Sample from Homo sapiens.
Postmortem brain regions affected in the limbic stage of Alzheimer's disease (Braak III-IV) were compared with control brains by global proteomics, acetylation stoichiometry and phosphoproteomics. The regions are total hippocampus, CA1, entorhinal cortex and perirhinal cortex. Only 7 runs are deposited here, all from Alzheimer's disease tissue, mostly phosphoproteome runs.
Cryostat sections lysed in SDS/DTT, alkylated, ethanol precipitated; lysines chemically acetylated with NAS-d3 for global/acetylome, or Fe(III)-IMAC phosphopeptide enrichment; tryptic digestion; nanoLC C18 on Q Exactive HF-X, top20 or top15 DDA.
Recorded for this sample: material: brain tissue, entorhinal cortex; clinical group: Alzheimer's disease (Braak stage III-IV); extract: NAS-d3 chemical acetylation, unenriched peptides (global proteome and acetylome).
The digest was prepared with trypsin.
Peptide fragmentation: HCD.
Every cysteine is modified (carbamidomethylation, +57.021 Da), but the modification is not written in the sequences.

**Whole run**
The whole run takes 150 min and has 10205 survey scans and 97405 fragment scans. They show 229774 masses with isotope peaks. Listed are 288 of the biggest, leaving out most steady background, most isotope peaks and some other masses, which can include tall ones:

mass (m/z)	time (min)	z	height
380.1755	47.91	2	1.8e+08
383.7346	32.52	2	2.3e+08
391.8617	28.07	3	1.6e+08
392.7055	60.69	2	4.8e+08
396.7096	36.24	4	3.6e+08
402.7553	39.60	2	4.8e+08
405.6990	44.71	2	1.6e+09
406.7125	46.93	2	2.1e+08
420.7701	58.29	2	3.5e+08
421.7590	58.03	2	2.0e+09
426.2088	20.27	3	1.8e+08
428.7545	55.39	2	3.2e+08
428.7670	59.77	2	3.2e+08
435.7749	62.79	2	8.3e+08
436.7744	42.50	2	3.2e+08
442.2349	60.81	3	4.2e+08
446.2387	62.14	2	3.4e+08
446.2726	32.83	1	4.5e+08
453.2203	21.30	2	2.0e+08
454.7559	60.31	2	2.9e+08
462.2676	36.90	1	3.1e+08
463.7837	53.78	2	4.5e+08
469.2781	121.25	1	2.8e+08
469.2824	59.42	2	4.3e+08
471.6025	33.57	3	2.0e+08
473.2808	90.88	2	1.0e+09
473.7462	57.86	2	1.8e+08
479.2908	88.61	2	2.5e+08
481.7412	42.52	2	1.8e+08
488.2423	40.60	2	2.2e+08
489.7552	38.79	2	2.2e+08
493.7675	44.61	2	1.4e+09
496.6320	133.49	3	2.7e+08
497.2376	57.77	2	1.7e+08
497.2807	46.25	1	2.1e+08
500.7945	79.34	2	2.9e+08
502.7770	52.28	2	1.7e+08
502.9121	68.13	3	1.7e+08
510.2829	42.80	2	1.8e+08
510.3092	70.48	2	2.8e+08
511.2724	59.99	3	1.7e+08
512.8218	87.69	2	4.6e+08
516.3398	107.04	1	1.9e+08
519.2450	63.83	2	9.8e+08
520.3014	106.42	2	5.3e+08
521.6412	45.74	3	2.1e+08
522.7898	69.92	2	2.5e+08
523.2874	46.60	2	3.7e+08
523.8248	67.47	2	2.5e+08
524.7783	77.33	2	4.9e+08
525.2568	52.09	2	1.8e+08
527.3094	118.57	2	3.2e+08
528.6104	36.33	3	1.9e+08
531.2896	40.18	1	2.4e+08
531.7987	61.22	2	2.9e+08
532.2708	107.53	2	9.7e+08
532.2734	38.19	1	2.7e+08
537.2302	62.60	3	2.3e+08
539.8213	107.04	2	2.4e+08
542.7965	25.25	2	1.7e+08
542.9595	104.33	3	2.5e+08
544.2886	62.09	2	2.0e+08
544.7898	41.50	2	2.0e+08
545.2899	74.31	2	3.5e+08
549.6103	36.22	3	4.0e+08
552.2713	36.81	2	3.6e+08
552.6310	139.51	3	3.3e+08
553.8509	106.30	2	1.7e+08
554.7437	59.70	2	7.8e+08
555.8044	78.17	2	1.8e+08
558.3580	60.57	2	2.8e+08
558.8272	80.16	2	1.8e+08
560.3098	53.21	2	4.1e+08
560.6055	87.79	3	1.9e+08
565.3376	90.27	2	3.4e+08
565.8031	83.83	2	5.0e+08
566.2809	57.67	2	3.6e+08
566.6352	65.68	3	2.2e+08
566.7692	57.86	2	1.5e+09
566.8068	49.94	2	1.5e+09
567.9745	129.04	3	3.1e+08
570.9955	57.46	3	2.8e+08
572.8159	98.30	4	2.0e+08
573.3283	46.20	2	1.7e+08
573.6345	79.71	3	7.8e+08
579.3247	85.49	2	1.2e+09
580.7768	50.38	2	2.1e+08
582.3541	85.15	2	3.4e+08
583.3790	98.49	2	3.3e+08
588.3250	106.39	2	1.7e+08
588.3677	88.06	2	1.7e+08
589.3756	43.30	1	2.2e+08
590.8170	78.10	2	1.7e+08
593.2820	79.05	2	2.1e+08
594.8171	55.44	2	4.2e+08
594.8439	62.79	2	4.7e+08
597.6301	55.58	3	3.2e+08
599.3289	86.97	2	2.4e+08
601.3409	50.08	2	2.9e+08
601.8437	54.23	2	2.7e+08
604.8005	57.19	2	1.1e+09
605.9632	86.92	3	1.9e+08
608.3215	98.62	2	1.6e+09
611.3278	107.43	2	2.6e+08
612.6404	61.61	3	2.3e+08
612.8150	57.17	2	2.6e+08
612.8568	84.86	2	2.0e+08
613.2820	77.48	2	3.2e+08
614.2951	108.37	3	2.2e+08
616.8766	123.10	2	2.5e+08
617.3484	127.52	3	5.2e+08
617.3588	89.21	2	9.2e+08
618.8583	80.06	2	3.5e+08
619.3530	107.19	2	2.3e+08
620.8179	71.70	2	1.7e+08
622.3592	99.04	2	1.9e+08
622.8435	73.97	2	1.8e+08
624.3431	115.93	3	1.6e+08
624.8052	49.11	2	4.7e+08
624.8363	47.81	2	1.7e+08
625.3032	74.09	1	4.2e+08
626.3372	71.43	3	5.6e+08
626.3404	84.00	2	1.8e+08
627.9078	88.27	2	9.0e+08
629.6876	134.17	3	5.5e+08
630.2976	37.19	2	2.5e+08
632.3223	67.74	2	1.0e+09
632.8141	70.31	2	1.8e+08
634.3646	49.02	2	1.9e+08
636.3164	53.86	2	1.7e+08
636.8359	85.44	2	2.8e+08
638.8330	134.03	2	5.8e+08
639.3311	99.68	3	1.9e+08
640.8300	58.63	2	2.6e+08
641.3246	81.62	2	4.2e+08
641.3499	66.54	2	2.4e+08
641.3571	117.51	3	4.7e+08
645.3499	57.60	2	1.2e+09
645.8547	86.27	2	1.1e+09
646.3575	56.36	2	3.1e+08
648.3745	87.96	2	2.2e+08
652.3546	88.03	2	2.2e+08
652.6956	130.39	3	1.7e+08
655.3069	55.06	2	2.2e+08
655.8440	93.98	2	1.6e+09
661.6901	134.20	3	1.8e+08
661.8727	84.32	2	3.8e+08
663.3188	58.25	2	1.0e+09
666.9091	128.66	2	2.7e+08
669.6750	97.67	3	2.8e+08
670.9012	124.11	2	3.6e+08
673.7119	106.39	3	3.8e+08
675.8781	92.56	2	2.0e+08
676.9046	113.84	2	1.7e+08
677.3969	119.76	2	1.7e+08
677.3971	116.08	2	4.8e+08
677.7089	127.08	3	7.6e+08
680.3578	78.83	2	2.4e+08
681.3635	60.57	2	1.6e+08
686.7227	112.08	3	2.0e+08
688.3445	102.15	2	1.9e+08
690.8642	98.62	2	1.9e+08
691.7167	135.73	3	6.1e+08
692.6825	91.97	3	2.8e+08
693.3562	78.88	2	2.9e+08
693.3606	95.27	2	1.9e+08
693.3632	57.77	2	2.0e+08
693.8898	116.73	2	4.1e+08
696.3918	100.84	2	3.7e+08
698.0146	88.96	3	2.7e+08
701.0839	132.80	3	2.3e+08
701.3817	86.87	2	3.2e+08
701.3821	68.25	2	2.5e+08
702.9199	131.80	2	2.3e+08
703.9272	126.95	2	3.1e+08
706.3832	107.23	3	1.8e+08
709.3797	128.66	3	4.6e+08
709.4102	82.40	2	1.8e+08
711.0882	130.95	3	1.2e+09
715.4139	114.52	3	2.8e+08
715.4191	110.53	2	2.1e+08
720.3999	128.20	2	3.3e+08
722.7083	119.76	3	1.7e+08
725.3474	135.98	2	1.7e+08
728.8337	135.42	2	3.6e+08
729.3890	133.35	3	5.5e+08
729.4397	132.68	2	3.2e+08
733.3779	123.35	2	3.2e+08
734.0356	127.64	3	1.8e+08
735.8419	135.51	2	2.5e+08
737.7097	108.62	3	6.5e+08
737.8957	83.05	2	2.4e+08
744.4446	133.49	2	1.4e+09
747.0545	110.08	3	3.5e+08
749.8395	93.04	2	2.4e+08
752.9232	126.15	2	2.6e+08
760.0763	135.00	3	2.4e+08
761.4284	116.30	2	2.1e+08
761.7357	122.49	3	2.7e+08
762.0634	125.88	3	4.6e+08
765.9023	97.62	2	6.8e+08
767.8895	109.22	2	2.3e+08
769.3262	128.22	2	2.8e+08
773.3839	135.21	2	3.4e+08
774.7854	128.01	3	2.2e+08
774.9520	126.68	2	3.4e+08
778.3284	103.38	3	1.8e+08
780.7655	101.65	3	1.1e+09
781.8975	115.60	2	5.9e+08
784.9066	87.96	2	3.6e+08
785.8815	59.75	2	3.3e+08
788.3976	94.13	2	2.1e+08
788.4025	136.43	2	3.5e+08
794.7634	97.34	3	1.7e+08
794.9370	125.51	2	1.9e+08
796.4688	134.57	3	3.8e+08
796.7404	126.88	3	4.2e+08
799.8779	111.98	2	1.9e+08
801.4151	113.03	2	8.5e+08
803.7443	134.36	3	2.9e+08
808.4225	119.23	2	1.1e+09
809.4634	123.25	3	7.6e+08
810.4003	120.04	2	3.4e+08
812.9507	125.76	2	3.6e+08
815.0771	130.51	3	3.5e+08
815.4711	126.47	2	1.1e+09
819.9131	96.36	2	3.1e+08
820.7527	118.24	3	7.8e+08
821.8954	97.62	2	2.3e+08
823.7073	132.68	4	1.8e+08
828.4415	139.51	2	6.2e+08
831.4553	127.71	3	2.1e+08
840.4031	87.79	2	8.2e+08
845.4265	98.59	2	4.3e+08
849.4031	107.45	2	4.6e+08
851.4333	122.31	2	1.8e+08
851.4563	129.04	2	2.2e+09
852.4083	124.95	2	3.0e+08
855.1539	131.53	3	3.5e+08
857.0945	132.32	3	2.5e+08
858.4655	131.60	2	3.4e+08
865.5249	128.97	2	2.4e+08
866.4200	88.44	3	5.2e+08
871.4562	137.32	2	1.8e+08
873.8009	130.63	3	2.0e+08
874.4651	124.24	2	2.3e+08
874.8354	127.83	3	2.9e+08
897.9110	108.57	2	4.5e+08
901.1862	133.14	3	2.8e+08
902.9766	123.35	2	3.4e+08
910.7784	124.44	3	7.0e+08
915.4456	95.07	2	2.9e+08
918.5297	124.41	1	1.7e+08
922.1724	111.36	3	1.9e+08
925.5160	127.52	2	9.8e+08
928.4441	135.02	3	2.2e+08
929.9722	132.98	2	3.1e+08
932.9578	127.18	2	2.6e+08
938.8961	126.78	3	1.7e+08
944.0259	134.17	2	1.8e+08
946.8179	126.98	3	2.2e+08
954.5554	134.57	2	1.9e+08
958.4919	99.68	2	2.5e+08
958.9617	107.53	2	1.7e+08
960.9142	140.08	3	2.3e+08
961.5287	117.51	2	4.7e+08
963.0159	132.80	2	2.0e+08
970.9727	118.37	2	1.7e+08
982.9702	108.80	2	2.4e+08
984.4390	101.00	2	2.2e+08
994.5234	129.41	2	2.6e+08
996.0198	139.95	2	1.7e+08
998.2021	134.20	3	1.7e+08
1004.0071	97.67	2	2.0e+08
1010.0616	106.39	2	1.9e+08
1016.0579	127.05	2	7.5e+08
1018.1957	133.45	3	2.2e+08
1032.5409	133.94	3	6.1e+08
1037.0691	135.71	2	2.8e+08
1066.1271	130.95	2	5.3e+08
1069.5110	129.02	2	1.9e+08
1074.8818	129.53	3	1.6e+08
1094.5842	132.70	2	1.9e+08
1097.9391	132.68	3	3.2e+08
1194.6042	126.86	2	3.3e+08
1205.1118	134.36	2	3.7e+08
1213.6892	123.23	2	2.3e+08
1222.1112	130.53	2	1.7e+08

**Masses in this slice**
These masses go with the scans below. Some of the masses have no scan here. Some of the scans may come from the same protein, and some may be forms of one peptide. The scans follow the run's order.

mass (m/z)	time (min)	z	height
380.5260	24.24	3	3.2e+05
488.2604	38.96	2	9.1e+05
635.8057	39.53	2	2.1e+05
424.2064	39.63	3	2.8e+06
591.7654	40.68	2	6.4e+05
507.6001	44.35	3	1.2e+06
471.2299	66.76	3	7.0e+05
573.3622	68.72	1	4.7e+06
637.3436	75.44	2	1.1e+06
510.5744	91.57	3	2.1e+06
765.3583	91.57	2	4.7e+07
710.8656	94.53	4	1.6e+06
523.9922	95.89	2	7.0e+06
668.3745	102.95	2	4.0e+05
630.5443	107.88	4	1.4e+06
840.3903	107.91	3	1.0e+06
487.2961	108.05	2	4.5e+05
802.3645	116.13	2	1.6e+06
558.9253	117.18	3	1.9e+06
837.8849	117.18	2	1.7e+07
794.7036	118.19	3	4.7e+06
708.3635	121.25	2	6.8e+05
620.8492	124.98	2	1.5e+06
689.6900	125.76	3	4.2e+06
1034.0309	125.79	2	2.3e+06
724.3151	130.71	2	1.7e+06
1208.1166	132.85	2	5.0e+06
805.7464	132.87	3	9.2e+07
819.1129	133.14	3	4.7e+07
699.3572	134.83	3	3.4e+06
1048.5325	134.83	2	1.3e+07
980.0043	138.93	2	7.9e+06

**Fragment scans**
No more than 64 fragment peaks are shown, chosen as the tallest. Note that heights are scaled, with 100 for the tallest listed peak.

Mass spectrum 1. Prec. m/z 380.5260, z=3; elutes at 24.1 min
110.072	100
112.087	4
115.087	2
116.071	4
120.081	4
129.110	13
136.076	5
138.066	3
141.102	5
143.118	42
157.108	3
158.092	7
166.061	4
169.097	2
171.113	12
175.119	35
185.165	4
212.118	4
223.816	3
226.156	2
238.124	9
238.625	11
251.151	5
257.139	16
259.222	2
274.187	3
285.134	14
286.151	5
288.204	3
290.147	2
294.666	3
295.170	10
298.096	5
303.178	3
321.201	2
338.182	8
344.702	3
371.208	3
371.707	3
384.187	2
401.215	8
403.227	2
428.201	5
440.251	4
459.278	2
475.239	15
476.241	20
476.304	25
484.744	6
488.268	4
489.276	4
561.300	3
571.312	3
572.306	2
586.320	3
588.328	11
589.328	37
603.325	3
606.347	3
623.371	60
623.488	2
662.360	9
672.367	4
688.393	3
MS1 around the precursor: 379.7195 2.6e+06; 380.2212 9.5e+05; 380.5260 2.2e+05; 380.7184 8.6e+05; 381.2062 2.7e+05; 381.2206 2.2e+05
Explained peaks:
  110.072 H immonium
  112.087 R-NH3 immonium
  143.118 a2
  157.108 y1-H2O
  158.092 y1-NH3
  171.113 b2
  175.119 y1
  286.151 y2-H2O
  384.187 y3-NH3
  401.215 y3
  672.367 y6
Top hit: AVCHTAVPER
Conf.: highly likely
Protein: Phospholipid-transporting ATPase IA (ATP8A1, Q9Y2Q0)

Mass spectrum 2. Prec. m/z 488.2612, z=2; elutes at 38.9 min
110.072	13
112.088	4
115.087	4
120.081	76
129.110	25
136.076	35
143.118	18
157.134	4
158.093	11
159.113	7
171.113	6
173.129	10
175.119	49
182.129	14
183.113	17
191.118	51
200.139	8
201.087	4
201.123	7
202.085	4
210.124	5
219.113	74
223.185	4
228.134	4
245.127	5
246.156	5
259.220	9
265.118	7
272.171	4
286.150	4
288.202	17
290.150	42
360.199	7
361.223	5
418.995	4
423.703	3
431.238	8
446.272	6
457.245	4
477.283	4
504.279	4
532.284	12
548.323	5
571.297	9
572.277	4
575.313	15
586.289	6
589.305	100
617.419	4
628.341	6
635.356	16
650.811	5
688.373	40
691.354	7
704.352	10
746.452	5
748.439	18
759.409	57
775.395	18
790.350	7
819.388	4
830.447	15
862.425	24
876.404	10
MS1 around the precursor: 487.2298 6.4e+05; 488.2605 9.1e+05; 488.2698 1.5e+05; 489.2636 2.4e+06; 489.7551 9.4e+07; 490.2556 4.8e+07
Explained peaks:
  112.088 R-NH3 immonium
  158.093 y1-NH3
  173.129 a2
  175.119 y1
  183.113 b2-H2O
  201.123 b2
  246.156 y2
  446.272 y4
  575.313 y5
  704.352 y6
  775.395 y7
  862.425 y8
Top hit: ISAEETVAR
Conf.: highly likely
Protein: Proline-rich protein 36 (PRR36, Q9H6K5)

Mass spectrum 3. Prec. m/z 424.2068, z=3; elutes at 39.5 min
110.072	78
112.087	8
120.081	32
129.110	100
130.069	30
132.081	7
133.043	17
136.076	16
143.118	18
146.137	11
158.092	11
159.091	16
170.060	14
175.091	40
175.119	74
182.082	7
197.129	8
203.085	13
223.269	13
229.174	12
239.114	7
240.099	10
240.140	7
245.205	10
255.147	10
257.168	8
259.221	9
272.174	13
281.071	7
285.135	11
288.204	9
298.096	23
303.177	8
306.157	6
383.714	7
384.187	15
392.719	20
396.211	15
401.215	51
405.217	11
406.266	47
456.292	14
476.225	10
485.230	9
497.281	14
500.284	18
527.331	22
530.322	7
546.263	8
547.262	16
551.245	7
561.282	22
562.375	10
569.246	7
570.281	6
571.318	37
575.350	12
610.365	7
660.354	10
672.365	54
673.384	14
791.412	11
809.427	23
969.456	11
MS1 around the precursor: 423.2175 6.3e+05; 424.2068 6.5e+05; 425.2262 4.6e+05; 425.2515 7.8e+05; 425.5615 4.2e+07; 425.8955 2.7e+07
Relative to scan 1, the neutral mass is about 131.04 Da heavier. Shared peaks include that scan's y1, y3 and y6.
Explained peaks:
  110.072 H immonium
  112.087 R-NH3 immonium
  133.043 C(cam) immonium
  158.092 y1-NH3
  175.091 a2
  175.119 y1
  197.129 internal VP
  203.085 b2
  239.114 internal HT
  298.096 internal CH
  384.187 y3-NH3
  396.211 y7-H2O²⁺
  401.215 y3
  405.217 y7²⁺
  476.225 y8-H2O²⁺
  485.230 y8²⁺
  500.284 y4
  561.282 y10-H2O²⁺
  570.281 y10²⁺
  571.318 y5
  672.365 y6
  791.412 y7-H2O
  809.427 y7
  969.456 y8
Top hit: MAVCHTAVPER
Conf.: almost certain
Protein: Phospholipid-transporting ATPase IA (ATP8A1, Q9Y2Q0)

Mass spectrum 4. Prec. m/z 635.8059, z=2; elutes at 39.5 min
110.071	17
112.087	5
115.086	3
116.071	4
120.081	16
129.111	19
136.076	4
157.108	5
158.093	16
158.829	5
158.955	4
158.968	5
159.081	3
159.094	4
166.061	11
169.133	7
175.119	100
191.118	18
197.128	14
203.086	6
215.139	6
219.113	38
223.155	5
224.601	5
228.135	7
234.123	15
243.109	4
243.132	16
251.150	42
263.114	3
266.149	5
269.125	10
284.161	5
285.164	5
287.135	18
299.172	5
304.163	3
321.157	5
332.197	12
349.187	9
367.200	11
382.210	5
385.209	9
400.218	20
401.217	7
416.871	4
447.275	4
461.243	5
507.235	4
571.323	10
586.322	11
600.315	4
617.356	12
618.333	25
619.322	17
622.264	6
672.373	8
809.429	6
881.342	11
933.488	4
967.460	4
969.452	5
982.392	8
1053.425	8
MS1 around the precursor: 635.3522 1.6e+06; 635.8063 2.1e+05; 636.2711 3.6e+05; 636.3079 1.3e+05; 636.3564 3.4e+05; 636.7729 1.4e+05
The same neutral mass as scan 3, at another charge and at about the same time. The peaks in common include that scan's b2, y1, y3, y5, y6, y7 and y8.
Explained peaks:
  110.071 H immonium
  112.087 R-NH3 immonium
  157.108 y1-H2O
  158.093 y1-NH3
  175.119 y1
  203.086 b2
  287.135 y2-NH3
  304.163 y2
  401.217 y3
  571.323 y5
  672.373 y6
  809.429 y7
  967.460 b9
  969.452 y8
Top hit: MAVCHTAVPER
Conf.: almost certain
Protein: Phospholipid-transporting ATPase IA (ATP8A1, Q9Y2Q0)

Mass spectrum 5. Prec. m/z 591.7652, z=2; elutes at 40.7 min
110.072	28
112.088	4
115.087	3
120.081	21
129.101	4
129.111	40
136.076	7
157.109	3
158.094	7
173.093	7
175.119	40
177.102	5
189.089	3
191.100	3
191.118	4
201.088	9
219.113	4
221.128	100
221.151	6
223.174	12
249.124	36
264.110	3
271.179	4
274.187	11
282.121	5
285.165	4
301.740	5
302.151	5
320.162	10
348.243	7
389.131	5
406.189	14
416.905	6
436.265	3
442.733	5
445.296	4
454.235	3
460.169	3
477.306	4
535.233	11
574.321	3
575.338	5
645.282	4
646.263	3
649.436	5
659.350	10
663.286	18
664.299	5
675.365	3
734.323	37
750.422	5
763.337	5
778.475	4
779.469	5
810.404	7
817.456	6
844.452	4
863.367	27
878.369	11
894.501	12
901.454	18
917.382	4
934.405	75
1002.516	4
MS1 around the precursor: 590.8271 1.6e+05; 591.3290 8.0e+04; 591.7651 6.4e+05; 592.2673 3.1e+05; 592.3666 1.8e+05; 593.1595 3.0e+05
Explained peaks:
  112.088 R-NH3 immonium
  120.081 F immonium
  157.109 y1-H2O
  158.094 y1-NH3
  173.093 internal AE-CO
  175.119 y1
  191.118 internal FA-CO
  201.088 internal AE
  219.113 internal FA
  221.128 a2
  249.124 b2
  302.151 b3-H2O
  320.162 b3
  406.189 y3
  535.233 y4
  645.282 y5-H2O
  646.263 y5-NH3
  663.286 y5
  734.323 y6
  863.367 y7
  917.382 y8-NH3
  934.405 y8
Top hit: TFAEAQEACR
Conf.: almost certain
Protein: Neurocan core protein (NCAN, O14594)

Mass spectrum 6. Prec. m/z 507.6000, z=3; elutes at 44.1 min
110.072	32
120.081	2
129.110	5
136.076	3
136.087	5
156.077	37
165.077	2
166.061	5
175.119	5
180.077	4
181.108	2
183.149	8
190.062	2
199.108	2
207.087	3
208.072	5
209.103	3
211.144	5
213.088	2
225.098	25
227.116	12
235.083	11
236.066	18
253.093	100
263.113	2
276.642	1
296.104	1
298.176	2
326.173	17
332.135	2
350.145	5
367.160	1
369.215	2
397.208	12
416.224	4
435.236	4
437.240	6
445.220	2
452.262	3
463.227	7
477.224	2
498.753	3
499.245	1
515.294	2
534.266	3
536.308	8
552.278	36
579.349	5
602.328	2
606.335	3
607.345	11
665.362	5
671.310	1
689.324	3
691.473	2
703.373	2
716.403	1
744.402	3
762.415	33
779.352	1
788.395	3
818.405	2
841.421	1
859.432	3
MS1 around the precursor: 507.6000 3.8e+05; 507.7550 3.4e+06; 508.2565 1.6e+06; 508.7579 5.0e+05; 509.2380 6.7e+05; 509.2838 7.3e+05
Explained peaks:
  175.119 y1
  416.224 y4
  435.236 b4-NH3
  452.262 b4
  515.294 y5
  602.328 y6
  606.335 b6
  703.373 y7
Top hit: RPPTPGPDTSVSGPR
Conf.: highly likely
Protein: Proline-rich protein 36 (PRR36, Q9H6K5)

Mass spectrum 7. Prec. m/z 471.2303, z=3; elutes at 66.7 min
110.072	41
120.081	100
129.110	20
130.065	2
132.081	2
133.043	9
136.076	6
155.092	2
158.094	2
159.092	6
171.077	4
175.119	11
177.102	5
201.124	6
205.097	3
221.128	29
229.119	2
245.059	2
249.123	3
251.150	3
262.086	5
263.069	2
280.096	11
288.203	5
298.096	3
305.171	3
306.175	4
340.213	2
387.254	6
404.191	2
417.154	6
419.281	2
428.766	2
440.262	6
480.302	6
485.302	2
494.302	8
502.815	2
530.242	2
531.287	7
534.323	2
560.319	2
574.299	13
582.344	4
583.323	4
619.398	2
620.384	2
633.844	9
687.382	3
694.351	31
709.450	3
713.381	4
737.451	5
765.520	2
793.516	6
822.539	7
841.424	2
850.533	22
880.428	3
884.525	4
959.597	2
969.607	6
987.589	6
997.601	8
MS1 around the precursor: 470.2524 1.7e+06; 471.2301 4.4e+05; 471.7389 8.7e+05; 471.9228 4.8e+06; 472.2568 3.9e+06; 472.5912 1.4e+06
Explained peaks:
  110.072 H immonium
  158.094 y1-NH3
  159.092 W immonium
  175.119 y1
  404.191 y3
  574.299 y5
  687.382 y6
Top hit: GHENTWIGLNDR
Conf.: less likely
Protein: Neurocan core protein (NCAN, O14594), if the peptide is right

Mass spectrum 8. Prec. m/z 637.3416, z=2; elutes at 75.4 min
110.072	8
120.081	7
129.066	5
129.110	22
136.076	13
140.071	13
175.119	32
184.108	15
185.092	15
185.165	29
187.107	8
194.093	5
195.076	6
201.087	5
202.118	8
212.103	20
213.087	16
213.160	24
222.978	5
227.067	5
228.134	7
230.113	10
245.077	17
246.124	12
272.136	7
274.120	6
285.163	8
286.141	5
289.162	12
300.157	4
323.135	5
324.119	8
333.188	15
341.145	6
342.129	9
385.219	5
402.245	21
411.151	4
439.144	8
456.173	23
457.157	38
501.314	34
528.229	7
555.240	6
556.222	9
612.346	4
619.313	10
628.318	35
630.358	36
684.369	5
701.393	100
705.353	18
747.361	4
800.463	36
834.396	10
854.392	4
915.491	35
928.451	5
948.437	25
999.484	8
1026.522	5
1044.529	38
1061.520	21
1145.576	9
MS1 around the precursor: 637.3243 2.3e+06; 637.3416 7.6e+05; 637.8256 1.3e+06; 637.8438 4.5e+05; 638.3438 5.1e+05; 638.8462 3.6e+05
Explained peaks:
  175.119 y1
  185.165 a2
  213.160 b2
  333.188 y3
  705.353 y7
  834.396 y8
  948.437 y9
  1061.520 y10
Top hit: IVINEGSLDGTR
Conf.: almost certain
Protein: Phospholipid-transporting ATPase IA (ATP8A1, Q9Y2Q0)

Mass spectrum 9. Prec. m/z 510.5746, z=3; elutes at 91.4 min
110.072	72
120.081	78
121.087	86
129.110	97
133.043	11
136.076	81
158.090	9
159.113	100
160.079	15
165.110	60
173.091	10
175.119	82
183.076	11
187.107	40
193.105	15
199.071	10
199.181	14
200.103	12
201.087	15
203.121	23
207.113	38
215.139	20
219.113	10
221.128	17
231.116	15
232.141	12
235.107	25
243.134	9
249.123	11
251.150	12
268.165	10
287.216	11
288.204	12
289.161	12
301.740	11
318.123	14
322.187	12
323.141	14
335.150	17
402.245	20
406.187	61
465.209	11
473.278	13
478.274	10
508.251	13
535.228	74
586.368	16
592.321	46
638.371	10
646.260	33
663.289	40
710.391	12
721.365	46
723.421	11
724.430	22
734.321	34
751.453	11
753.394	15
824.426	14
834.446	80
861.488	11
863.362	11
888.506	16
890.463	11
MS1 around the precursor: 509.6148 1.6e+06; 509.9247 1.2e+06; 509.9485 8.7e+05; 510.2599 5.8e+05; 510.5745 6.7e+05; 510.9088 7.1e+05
Relative to scan 5, the neutral mass is about 347.19 Da heavier. The peaks in common include that scan's y1, y3, y4, y5, y6 and y7.
Explained peaks:
  120.081 F immonium
  133.043 C(cam) immonium
  136.076 Y immonium
  158.090 y1-NH3
  175.119 y1
  207.113 a2
  235.107 b2
  318.123 y2-NH3
  323.141 y5-H2O²⁺
  335.150 y2
  406.187 y3
  535.228 y4
  646.260 y5-NH3
  663.289 y5
  734.321 y6
  863.362 y7
Top hit: YALTFAEAQEACR
Conf.: almost certain
Protein: Neurocan core protein (NCAN, O14594)

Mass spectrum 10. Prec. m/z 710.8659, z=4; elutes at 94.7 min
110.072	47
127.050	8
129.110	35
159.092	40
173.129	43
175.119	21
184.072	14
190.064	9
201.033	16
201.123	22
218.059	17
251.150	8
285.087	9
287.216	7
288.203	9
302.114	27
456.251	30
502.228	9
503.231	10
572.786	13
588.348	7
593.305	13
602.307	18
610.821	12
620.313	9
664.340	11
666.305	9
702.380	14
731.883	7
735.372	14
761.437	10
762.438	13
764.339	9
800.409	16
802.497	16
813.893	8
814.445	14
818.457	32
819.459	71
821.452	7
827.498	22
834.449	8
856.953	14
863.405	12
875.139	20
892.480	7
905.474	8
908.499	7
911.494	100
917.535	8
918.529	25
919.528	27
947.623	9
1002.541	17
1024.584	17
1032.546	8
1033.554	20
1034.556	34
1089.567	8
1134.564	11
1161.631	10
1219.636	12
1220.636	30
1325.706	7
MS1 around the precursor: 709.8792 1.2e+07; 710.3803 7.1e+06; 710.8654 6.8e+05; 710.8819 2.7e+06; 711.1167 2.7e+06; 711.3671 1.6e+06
Explained peaks: none made
Top hit: unidentified

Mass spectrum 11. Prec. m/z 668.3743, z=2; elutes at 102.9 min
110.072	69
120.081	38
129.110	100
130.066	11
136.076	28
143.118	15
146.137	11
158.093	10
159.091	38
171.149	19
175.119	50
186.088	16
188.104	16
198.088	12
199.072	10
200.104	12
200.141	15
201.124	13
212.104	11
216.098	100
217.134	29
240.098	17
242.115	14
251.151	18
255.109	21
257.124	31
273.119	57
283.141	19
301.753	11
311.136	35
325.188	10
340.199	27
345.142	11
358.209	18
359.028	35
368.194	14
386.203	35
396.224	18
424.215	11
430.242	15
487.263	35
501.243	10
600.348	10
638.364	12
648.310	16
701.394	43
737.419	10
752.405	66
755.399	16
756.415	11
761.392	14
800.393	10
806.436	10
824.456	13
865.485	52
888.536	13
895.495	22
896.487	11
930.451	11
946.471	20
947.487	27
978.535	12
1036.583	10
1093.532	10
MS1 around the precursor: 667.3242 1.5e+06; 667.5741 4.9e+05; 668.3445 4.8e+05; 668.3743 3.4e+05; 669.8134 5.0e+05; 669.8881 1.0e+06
Explained peaks:
  110.072 H immonium
  158.093 a2
  186.088 b2
  200.104 internal GAA
  240.098 b3-NH3
  257.124 b3
  311.136 b4-NH3
  340.199 y3
  424.215 b5-NH3
  638.364 y6
  737.419 y7
  755.399 b9
  806.436 y8-H2O
  824.456 y8
  895.495 y9
  978.535 b11-H2O
Top hit: QGAALASVGQLHLA
Conf.: almost certain
Protein: Neurocan core protein (NCAN, O14594)

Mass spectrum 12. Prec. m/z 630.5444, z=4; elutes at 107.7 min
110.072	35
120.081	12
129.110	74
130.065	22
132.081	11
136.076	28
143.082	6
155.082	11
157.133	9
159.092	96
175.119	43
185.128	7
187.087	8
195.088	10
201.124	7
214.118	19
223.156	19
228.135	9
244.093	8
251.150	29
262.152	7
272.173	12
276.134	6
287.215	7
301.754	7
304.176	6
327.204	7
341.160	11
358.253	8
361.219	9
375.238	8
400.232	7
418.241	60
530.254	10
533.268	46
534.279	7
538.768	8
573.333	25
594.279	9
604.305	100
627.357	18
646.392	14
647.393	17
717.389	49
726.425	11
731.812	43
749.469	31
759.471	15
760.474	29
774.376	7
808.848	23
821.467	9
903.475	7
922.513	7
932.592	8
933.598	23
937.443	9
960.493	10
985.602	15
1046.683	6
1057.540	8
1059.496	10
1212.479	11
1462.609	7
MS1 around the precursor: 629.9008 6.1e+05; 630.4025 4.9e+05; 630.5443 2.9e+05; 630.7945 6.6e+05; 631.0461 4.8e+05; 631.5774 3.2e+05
Explained peaks:
  110.072 H immonium
  155.082 internal PG
  157.133 internal LA-CO
  159.092 W immonium
  175.119 y1
  185.128 internal LA
  223.156 a2
  244.093 internal DQ
  251.150 b2
  304.176 b3-H2O
  341.160 internal PGW
  361.219 y3
  400.232 y4-H2O
  418.241 y4
  530.254 b9²⁺
  533.268 y5
  594.279 b10²⁺
  604.305 y6
  717.389 y7
  731.812 b12²⁺
  808.848 b14²⁺
  903.475 y8
  960.493 y9
  1057.540 y10
  1059.496 b9
  1462.609 b12
Top hit: HLAWHEGLDQCDPGWLADGSVR
Conf.: almost certain
Protein: Neurocan core protein (NCAN, O14594)

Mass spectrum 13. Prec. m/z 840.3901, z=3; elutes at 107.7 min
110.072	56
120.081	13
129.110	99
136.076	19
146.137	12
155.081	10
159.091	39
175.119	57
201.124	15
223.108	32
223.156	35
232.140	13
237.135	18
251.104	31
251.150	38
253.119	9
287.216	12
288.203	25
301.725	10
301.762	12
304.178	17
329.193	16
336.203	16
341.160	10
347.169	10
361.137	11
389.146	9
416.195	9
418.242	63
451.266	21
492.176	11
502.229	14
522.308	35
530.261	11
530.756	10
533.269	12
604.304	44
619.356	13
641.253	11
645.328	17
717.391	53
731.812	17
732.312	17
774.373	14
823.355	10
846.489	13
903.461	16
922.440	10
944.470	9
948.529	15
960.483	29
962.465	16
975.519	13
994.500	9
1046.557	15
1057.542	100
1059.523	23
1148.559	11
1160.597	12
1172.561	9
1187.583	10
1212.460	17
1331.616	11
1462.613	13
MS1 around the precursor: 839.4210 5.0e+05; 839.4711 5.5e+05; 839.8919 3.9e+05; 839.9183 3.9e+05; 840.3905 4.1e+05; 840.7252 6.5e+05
Same neutral mass as scan 12, in a different charge state and at about the same time. Shared peaks include scan 12's y1, y4, y5, y6, y7, y8, y9 and y10.
Explained peaks:
  110.072 H immonium
  155.081 internal PG
  159.091 W immonium
  175.119 y1
  223.156 a2
  251.150 b2
  304.178 b3-H2O
  341.160 internal PGW
  416.195 b7²⁺
  418.242 y4
  530.261 b9²⁺
  533.269 y5
  604.304 y6
  645.328 b5
  717.391 y7
  731.812 b12²⁺
  732.312 b12²⁺ isotope
  774.373 b6
  903.461 y8
  944.470 b8
  960.483 y9
  1057.542 y10
  1172.561 y11
  1187.583 b10
  1462.613 b12
Top hit: HLAWHEGLDQCDPGWLADGSVR
Conf.: almost certain
Protein: Neurocan core protein (NCAN, O14594)

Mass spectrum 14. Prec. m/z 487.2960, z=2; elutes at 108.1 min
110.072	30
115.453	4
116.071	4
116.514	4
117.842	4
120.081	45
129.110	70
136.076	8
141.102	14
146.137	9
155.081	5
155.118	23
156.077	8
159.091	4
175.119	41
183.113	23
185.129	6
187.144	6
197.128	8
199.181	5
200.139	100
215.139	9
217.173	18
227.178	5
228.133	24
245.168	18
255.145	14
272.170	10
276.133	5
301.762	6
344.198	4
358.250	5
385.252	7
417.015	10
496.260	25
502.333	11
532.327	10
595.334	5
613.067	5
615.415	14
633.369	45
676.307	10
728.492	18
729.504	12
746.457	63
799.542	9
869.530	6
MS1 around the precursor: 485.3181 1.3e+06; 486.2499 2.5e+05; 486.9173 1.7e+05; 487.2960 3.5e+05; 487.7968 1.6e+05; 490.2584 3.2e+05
Explained peaks:
  120.081 F immonium
  175.119 y1
  187.144 internal IT-CO
  197.128 internal IT-H2O
  200.139 a2
  215.139 internal IT
  228.133 b2
  255.145 y2-NH3
  272.170 y2
  385.252 y3
  532.327 y4
  633.369 y5
  746.457 y6
Top hit: NIITFLPR
Conf.: almost certain
Protein: Phospholipid-transporting ATPase IA (ATP8A1, Q9Y2Q0)

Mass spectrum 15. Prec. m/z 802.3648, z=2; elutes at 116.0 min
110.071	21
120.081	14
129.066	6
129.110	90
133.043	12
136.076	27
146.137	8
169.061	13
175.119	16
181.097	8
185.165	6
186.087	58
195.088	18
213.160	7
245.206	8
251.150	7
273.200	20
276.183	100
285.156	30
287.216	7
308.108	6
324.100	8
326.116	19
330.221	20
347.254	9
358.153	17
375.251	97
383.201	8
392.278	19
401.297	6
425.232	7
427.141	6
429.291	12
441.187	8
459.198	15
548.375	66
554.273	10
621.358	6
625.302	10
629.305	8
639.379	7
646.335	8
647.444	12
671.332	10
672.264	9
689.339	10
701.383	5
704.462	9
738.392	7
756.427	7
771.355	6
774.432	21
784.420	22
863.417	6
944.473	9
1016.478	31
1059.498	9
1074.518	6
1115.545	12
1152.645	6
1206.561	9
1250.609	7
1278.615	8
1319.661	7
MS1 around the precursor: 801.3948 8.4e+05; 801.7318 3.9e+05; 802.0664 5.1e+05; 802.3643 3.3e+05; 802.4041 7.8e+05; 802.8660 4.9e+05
Explained peaks:
  120.081 F immonium
  133.043 C(cam) immonium
  136.076 Y immonium
  308.108 y2-H2O
  326.116 y2
  625.302 b5
  738.392 b6
  1016.478 b8
  1115.545 b9
  1250.609 a10
  1278.615 b10
Top hit: RNPQELYDVYCF
Conf.: more likely than not
Protein: Neurocan core protein (NCAN, O14594), if the peptide is right

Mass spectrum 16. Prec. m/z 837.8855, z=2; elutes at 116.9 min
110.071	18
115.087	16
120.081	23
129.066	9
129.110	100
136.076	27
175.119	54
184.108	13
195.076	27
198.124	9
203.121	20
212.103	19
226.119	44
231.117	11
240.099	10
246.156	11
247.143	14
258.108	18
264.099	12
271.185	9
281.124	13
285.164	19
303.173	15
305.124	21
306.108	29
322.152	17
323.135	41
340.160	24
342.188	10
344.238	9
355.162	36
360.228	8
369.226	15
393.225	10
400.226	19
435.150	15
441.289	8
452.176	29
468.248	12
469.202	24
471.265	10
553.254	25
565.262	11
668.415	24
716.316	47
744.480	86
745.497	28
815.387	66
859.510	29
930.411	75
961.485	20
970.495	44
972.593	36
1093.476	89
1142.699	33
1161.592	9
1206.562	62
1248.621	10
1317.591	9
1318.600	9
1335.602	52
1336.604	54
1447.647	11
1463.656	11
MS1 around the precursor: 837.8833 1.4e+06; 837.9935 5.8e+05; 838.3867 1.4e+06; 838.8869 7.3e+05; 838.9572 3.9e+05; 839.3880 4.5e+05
Explained peaks:
  120.081 F immonium
  136.076 Y immonium
  175.119 y1
  184.108 a2
  195.076 b2-NH3
  198.124 internal PQ-CO
  212.103 b2
  226.119 internal PQ
  240.099 internal QE-H2O
  246.156 y2
  258.108 internal QE
  322.152 b3-H2O
  323.135 b3-NH3
  340.160 b3
  355.162 internal PQE
  393.225 y3
  452.176 b4-NH3
  468.248 internal PQEL
  469.202 b4
  553.254 y4
  565.262 b5-NH3
  716.316 y5
  815.387 y6
  930.411 y7
  1093.476 y8
  1206.562 y9
  1317.591 y10-H2O
  1318.600 y10-H2O isotope
  1335.602 y10
  1336.604 y10 isotope
  1463.656 y11
Top hit: NPQELYDVYCFAR
Conf.: almost certain
Protein: Neurocan core protein (NCAN, O14594)

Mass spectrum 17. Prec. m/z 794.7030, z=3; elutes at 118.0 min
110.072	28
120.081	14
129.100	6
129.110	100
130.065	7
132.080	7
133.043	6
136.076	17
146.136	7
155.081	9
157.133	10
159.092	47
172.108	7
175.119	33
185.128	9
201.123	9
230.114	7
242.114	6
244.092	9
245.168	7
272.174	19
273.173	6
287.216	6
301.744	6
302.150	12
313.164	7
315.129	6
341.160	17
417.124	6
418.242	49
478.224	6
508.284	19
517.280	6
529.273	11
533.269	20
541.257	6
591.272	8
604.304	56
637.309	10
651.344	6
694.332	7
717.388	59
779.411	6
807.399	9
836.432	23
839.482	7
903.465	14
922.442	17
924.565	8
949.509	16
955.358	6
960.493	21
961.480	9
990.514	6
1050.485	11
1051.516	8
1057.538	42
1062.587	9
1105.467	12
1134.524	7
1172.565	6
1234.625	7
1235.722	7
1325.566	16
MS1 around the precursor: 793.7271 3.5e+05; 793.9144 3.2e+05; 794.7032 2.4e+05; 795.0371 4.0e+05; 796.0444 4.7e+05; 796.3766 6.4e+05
Relative to scan 13, this peptide measures about 137.06 Da lighter. Shared peaks include that scan's y4, y5, y6, y7, y8, y9, y10 and y11. Moved by the same mass: scan 13's b6 to 637.309 (b5 here), b12 to 1325.566 (b11 here).
Explained peaks:
  110.072 H immonium
  133.043 C(cam) immonium
  155.081 internal PG
  157.133 a2
  159.092 W immonium
  172.108 y3-H2O²⁺
  175.119 y1
  185.128 b2
  244.092 internal DQ
  341.160 internal PGW
  418.242 y4
  529.273 y10²⁺
  533.269 y5
  604.304 y6
  637.309 b5
  694.332 b6
  717.388 y7
  903.465 y8
  922.442 b8
  960.493 y9
  1050.485 b9
  1057.538 y10
  1172.565 y11
  1325.566 b11
Top hit: LAWHEGLDQCDPGWLADGSVR
Conf.: almost certain
Protein: Neurocan core protein (NCAN, O14594)

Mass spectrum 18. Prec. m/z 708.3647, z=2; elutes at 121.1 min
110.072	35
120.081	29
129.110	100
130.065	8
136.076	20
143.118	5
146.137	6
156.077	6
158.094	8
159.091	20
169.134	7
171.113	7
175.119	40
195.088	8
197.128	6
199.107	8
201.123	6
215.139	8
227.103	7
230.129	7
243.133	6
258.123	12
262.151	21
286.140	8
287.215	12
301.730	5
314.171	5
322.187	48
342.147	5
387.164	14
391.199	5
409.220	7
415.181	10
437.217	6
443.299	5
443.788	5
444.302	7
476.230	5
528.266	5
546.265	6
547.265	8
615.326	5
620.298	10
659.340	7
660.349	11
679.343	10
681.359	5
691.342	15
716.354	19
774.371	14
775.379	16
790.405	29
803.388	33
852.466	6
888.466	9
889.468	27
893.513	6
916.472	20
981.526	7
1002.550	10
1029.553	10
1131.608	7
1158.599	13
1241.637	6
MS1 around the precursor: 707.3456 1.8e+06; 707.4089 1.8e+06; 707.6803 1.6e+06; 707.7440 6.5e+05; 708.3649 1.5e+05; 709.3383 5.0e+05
Explained peaks:
  158.094 y1-NH3
  159.091 W immonium
  175.119 y1
  230.129 a2
  258.123 b2
  262.151 y2
  314.171 internal AEL
  387.164 b3
  391.199 y3
  615.326 y11²⁺
  716.354 y6
  803.388 y7
  916.472 y8
  1029.553 y9
  1158.599 y10
Top hit: WAELLSPLDESR
Conf.: almost certain
Protein: Proline-rich protein 36 (PRR36, Q9H6K5)

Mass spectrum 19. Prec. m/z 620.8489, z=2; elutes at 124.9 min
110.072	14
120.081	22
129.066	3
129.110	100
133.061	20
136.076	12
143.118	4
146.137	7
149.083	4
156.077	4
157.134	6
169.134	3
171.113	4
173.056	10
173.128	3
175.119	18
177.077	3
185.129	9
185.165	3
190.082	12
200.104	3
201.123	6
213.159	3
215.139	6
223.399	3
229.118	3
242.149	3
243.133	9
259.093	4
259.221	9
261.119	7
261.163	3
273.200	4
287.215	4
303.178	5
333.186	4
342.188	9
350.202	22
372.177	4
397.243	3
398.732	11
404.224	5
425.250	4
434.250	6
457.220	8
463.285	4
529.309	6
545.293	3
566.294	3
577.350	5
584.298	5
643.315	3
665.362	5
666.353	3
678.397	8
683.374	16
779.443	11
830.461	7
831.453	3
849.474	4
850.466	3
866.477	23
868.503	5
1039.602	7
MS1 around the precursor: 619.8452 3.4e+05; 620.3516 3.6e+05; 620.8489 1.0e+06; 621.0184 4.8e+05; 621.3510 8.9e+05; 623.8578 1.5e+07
Explained peaks:
  133.061 y1
  173.056 y2-NH3
  190.082 y2
  200.104 b2
  261.119 y3
  566.294 b6-H2O
  584.298 b6
  665.362 b7-H2O
  666.353 b7-NH3
  683.374 b7
  849.474 b9-H2O
  850.466 b9-NH3
Top hit: QASPSIVIALAGN
Conf.: almost certain
Protein: Ras-related protein Rab-5B (RAB5B, P61020)

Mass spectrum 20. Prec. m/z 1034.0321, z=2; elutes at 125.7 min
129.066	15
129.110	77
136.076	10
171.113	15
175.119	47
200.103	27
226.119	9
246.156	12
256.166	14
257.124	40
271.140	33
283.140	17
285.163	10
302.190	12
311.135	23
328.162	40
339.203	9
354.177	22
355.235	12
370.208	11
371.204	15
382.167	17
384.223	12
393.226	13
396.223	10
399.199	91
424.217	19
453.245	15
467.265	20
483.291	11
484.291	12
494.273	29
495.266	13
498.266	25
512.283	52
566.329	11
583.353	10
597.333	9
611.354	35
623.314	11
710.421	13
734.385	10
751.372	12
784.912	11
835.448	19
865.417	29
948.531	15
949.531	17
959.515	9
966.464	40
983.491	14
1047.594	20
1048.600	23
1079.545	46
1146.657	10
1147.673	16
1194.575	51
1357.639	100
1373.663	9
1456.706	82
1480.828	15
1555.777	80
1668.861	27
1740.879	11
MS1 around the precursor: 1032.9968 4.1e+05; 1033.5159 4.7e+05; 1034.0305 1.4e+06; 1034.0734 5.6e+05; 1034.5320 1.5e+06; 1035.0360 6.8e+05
Explained peaks:
  129.066 b2
  136.076 Y immonium
  175.119 y1
  200.103 internal AQ
  246.156 y2
  256.166 internal AAI
  257.124 b3
  271.140 internal AQA
  311.135 b4-NH3
  328.162 b4
  355.235 internal AAIV
  371.204 a5
  384.223 internal QAAI
  393.226 y3
  399.199 b5
  484.291 a6
  494.273 y4
  512.283 b6
  583.353 a7
  611.354 b7
  623.314 y5
  710.421 b8
  751.372 y6
  865.417 y7
  966.464 y8
  1079.545 y9
  1194.575 y10
  1357.639 y11
  1456.706 y12
  1555.777 y13
  1668.861 y14
Top hit: GAQAAIVVYDITNQETFAR
Conf.: almost certain
Protein: Ras-related protein Rab-5B (RAB5B, P61020)

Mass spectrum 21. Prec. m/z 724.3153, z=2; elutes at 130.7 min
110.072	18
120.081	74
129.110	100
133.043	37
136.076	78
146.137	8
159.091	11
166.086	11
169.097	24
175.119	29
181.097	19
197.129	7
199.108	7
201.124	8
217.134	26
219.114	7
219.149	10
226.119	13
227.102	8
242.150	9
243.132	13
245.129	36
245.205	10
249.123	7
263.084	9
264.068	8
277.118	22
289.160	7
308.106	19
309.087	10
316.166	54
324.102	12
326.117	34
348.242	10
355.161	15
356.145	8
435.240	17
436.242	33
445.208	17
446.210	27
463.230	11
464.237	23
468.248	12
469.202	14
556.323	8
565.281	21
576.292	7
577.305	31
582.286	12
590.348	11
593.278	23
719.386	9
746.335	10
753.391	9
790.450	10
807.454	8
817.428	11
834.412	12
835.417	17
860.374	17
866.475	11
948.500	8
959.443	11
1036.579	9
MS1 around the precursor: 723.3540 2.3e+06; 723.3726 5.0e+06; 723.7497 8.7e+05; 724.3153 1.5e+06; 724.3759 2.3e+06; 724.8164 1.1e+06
Relative to scan 16, the neutral mass is about 227.14 Da lighter. The peaks in common include scan 16's b4. Moved by the same mass: that scan's y3 to 166.086 (y1 here), y4 to 326.117 (y2 here).
Explained peaks:
  120.081 F immonium
  133.043 C(cam) immonium
  136.076 Y immonium
  166.086 y1
  308.106 y2-H2O
  326.117 y2
  355.161 internal PQE
  469.202 b4
  582.286 b5
  746.335 internal PQELYD
  860.374 b7
  959.443 b8
Top hit: NPQELYDVYCF
Conf.: highly likely
Protein: Neurocan core protein (NCAN, O14594)

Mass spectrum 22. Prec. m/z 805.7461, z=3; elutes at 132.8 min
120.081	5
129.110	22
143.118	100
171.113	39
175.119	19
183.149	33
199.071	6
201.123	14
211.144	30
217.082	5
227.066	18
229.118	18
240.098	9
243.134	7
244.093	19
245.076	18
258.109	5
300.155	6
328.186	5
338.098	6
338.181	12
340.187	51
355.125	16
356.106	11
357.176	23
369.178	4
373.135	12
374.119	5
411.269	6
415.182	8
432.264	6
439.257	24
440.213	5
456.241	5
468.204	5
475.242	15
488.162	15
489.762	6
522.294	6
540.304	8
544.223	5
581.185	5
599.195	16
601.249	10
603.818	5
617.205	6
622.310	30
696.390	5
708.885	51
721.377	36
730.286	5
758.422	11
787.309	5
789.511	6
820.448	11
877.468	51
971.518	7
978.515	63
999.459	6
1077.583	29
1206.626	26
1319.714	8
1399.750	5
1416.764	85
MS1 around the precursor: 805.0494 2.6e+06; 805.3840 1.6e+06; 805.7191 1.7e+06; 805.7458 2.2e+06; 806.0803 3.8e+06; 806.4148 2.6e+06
Explained peaks:
  120.081 F immonium
  143.118 a2
  171.113 b2
  175.119 y1
  183.149 internal PL-CO
  201.123 internal VT
  211.144 internal PL
  217.082 internal ED-CO
  227.066 internal ED-H2O
  229.118 internal DL
  240.098 internal EQ-H2O
  243.134 internal IE
  244.093 internal QD
  245.076 internal ED
  258.109 internal EQ
  300.155 b3
  328.186 internal DLV
  338.181 y2
  340.187 internal PLE
  355.125 internal DEQ-H2O
  356.106 internal EDE-H2O
  357.176 internal QDL
  373.135 internal DEQ
  374.119 internal EDE
  415.182 b4
  439.257 internal VPLE
  475.242 y3
  488.162 internal DEQD
  489.762 y8²⁺
  540.304 internal PLEVT
  544.223 b5
  603.818 y10²⁺
  622.310 y4
  708.885 y12²⁺
  721.377 y5
  758.422 y13²⁺
  787.309 b7
  820.448 y6
  877.468 y7
  978.515 y8
  999.459 b9
  1077.583 y9
  1206.626 y10
  1319.714 y11
  1416.764 y12
Top hit: GIEDEQDLVPLEVTGVVFHYR
Conf.: almost certain
Protein: Neurocan core protein (NCAN, O14594)

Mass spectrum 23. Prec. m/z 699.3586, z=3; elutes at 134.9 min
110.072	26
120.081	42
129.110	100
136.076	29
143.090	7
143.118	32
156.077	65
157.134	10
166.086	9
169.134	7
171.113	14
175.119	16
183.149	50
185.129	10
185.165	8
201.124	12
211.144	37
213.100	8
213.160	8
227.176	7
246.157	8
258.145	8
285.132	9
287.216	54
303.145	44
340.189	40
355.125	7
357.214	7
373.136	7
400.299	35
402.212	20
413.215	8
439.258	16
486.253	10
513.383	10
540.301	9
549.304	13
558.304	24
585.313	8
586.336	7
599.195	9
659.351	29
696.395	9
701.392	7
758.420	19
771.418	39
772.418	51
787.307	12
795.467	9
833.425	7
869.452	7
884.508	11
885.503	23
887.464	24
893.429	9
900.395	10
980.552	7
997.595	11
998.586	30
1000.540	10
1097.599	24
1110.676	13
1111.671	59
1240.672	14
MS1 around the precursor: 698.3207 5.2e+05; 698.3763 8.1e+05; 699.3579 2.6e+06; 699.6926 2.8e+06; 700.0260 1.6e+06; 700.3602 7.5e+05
Relative to scan 22, this peptide measures about 319.16 Da lighter. The peaks in common include that scan's b2 and b7. Moved by the same mass: that scan's y3 to 156.077 (y1 here), y4 to 303.145 (y2 here), y5 to 402.212 (y3 here), y7 to 558.304 (y5 here), y8 to 659.351 (y6 here).
Explained peaks:
  110.072 H immonium
  120.081 F immonium
  143.118 a2
  156.077 y1
  171.113 b2
  258.145 internal VTG
  285.132 y2-H2O
  303.145 y2
  340.189 internal PLE
  355.125 internal DEQ-H2O
  357.214 internal VTGV
  373.136 internal DEQ
  402.212 y3
  439.258 internal VPLE
  540.301 y10-H2O²⁺
  549.304 y10²⁺
  558.304 y5
  659.351 y6
  758.420 y7
  787.307 b7
  869.452 y8-H2O
  887.464 y8
  900.395 b8
  1000.540 y9
  1097.599 y10
Top hit: GIEDEQDLVPLEVTGVVFH
Conf.: almost certain
Protein: Neurocan core protein (NCAN, O14594)

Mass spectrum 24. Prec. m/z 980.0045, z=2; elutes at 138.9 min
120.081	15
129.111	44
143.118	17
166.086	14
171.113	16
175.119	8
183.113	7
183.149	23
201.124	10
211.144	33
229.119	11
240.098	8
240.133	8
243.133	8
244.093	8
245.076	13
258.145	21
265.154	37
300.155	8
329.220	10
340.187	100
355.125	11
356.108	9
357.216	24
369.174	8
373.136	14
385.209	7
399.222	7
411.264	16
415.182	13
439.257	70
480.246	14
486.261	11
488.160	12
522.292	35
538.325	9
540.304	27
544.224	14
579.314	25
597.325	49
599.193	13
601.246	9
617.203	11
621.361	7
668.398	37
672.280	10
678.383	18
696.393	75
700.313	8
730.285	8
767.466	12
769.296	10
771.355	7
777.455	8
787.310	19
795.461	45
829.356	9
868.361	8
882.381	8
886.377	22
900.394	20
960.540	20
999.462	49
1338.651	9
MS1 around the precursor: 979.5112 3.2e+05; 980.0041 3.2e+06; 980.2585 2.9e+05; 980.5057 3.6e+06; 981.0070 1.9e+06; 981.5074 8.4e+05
Compared with scan 23, the neutral mass is about 137.06 Da lighter. Shared peaks include that scan's b2, b7 and b8. Moved by the same mass: scan 23's y2 to 166.086 (y1 here), y3 to 265.154 (y2 here), y6 to 522.292 (y5 here), y7 to 621.361 (y6 here), y10 to 960.540 (y9 here).
Explained peaks:
  120.081 F immonium
  143.118 a2
  166.086 y1
  171.113 b2
  240.133 internal VTG-H2O
  258.145 internal VTG
  265.154 y2
  300.155 b3
  340.187 internal PLE
  355.125 internal DEQ-H2O
  357.216 internal VTGV
  373.136 internal DEQ
  415.182 b4
  439.257 internal VPLE
  488.160 internal DEQD
  522.292 y5
  540.304 internal PLEVT
  544.224 b5
  597.325 internal PLEVTG
  621.361 y6
  672.280 b6
  769.296 b7-H2O
  787.310 b7
  882.381 b8-H2O
  900.394 b8
  960.540 y9
  999.462 b9
  1338.651 b12
Top hit: GIEDEQDLVPLEVTGVVF
Conf.: almost certain
Protein: Neurocan core protein (NCAN, O14594)

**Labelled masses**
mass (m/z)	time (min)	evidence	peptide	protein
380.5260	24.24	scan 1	AVCHTAVPER	ATP8A1
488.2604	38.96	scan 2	ISAEETVAR	PRR36
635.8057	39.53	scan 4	MAVCHTAVPER	ATP8A1
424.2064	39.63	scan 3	MAVCHTAVPER	ATP8A1
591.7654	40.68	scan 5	TFAEAQEACR	NCAN
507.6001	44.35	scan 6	RPPTPGPDTSVSGPR	PRR36
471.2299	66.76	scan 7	GHENTWIGLNDR (only a guess)	NCAN, if the peptide is right
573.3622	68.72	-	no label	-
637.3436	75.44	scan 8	IVINEGSLDGTR	ATP8A1
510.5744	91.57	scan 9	YALTFAEAQEACR	NCAN
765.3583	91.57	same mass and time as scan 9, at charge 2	YALTFAEAQEACR	NCAN
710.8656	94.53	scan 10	no label	-
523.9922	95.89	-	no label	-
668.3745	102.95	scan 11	QGAALASVGQLHLA	NCAN
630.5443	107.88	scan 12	HLAWHEGLDQCDPGWLADGSVR	NCAN
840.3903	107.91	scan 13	HLAWHEGLDQCDPGWLADGSVR	NCAN
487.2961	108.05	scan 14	NIITFLPR	ATP8A1
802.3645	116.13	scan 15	RNPQELYDVYCF (uncertain)	NCAN, if the peptide is right
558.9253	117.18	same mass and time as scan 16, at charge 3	NPQELYDVYCFAR	NCAN
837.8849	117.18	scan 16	NPQELYDVYCFAR	NCAN
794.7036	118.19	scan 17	LAWHEGLDQCDPGWLADGSVR	NCAN
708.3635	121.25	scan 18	WAELLSPLDESR	PRR36
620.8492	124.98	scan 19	QASPSIVIALAGN	RAB5B
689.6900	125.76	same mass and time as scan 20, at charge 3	GAQAAIVVYDITNQETFAR	RAB5B
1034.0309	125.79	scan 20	GAQAAIVVYDITNQETFAR	RAB5B
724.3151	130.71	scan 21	NPQELYDVYCF	NCAN
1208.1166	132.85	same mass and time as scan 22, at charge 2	GIEDEQDLVPLEVTGVVFHYR	NCAN
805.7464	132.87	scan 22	GIEDEQDLVPLEVTGVVFHYR	NCAN
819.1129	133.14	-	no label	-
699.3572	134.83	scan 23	GIEDEQDLVPLEVTGVVFH	NCAN
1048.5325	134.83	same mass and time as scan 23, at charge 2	GIEDEQDLVPLEVTGVVFH	NCAN
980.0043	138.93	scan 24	GIEDEQDLVPLEVTGVVF	NCAN

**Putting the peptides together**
- Scans 1, 3, 4, 8 and 14: 4 peptides of Phospholipid-transporting ATPase IA (ATP8A1, Q9Y2Q0). These scans cover residues 60-67, 484-494 and 709-720 of its 1164 residues.
- Scans 2, 6 and 18: 3 peptides of Proline-rich protein 36 (PRR36, Q9H6K5). These scans cover residues 136-144, 1079-1093 and 1305-1316 of its 1346 residues.
- Scans 5, 9, 11, 12, 13, 16, 17, 21, 22, 23 and 24: 10 peptides of Neurocan core protein (NCAN, O14594). These scans cover residues 145-165, 171-183, 244-256 and 283-315 of its 1321 residues. Scans 7 and 15 may belong here too.
- Scans 19 and 20: 2 peptides of Ras-related protein Rab-5B (RAB5B, P61020). These scans cover residues 92-110 and 121-133 of its 215 residues.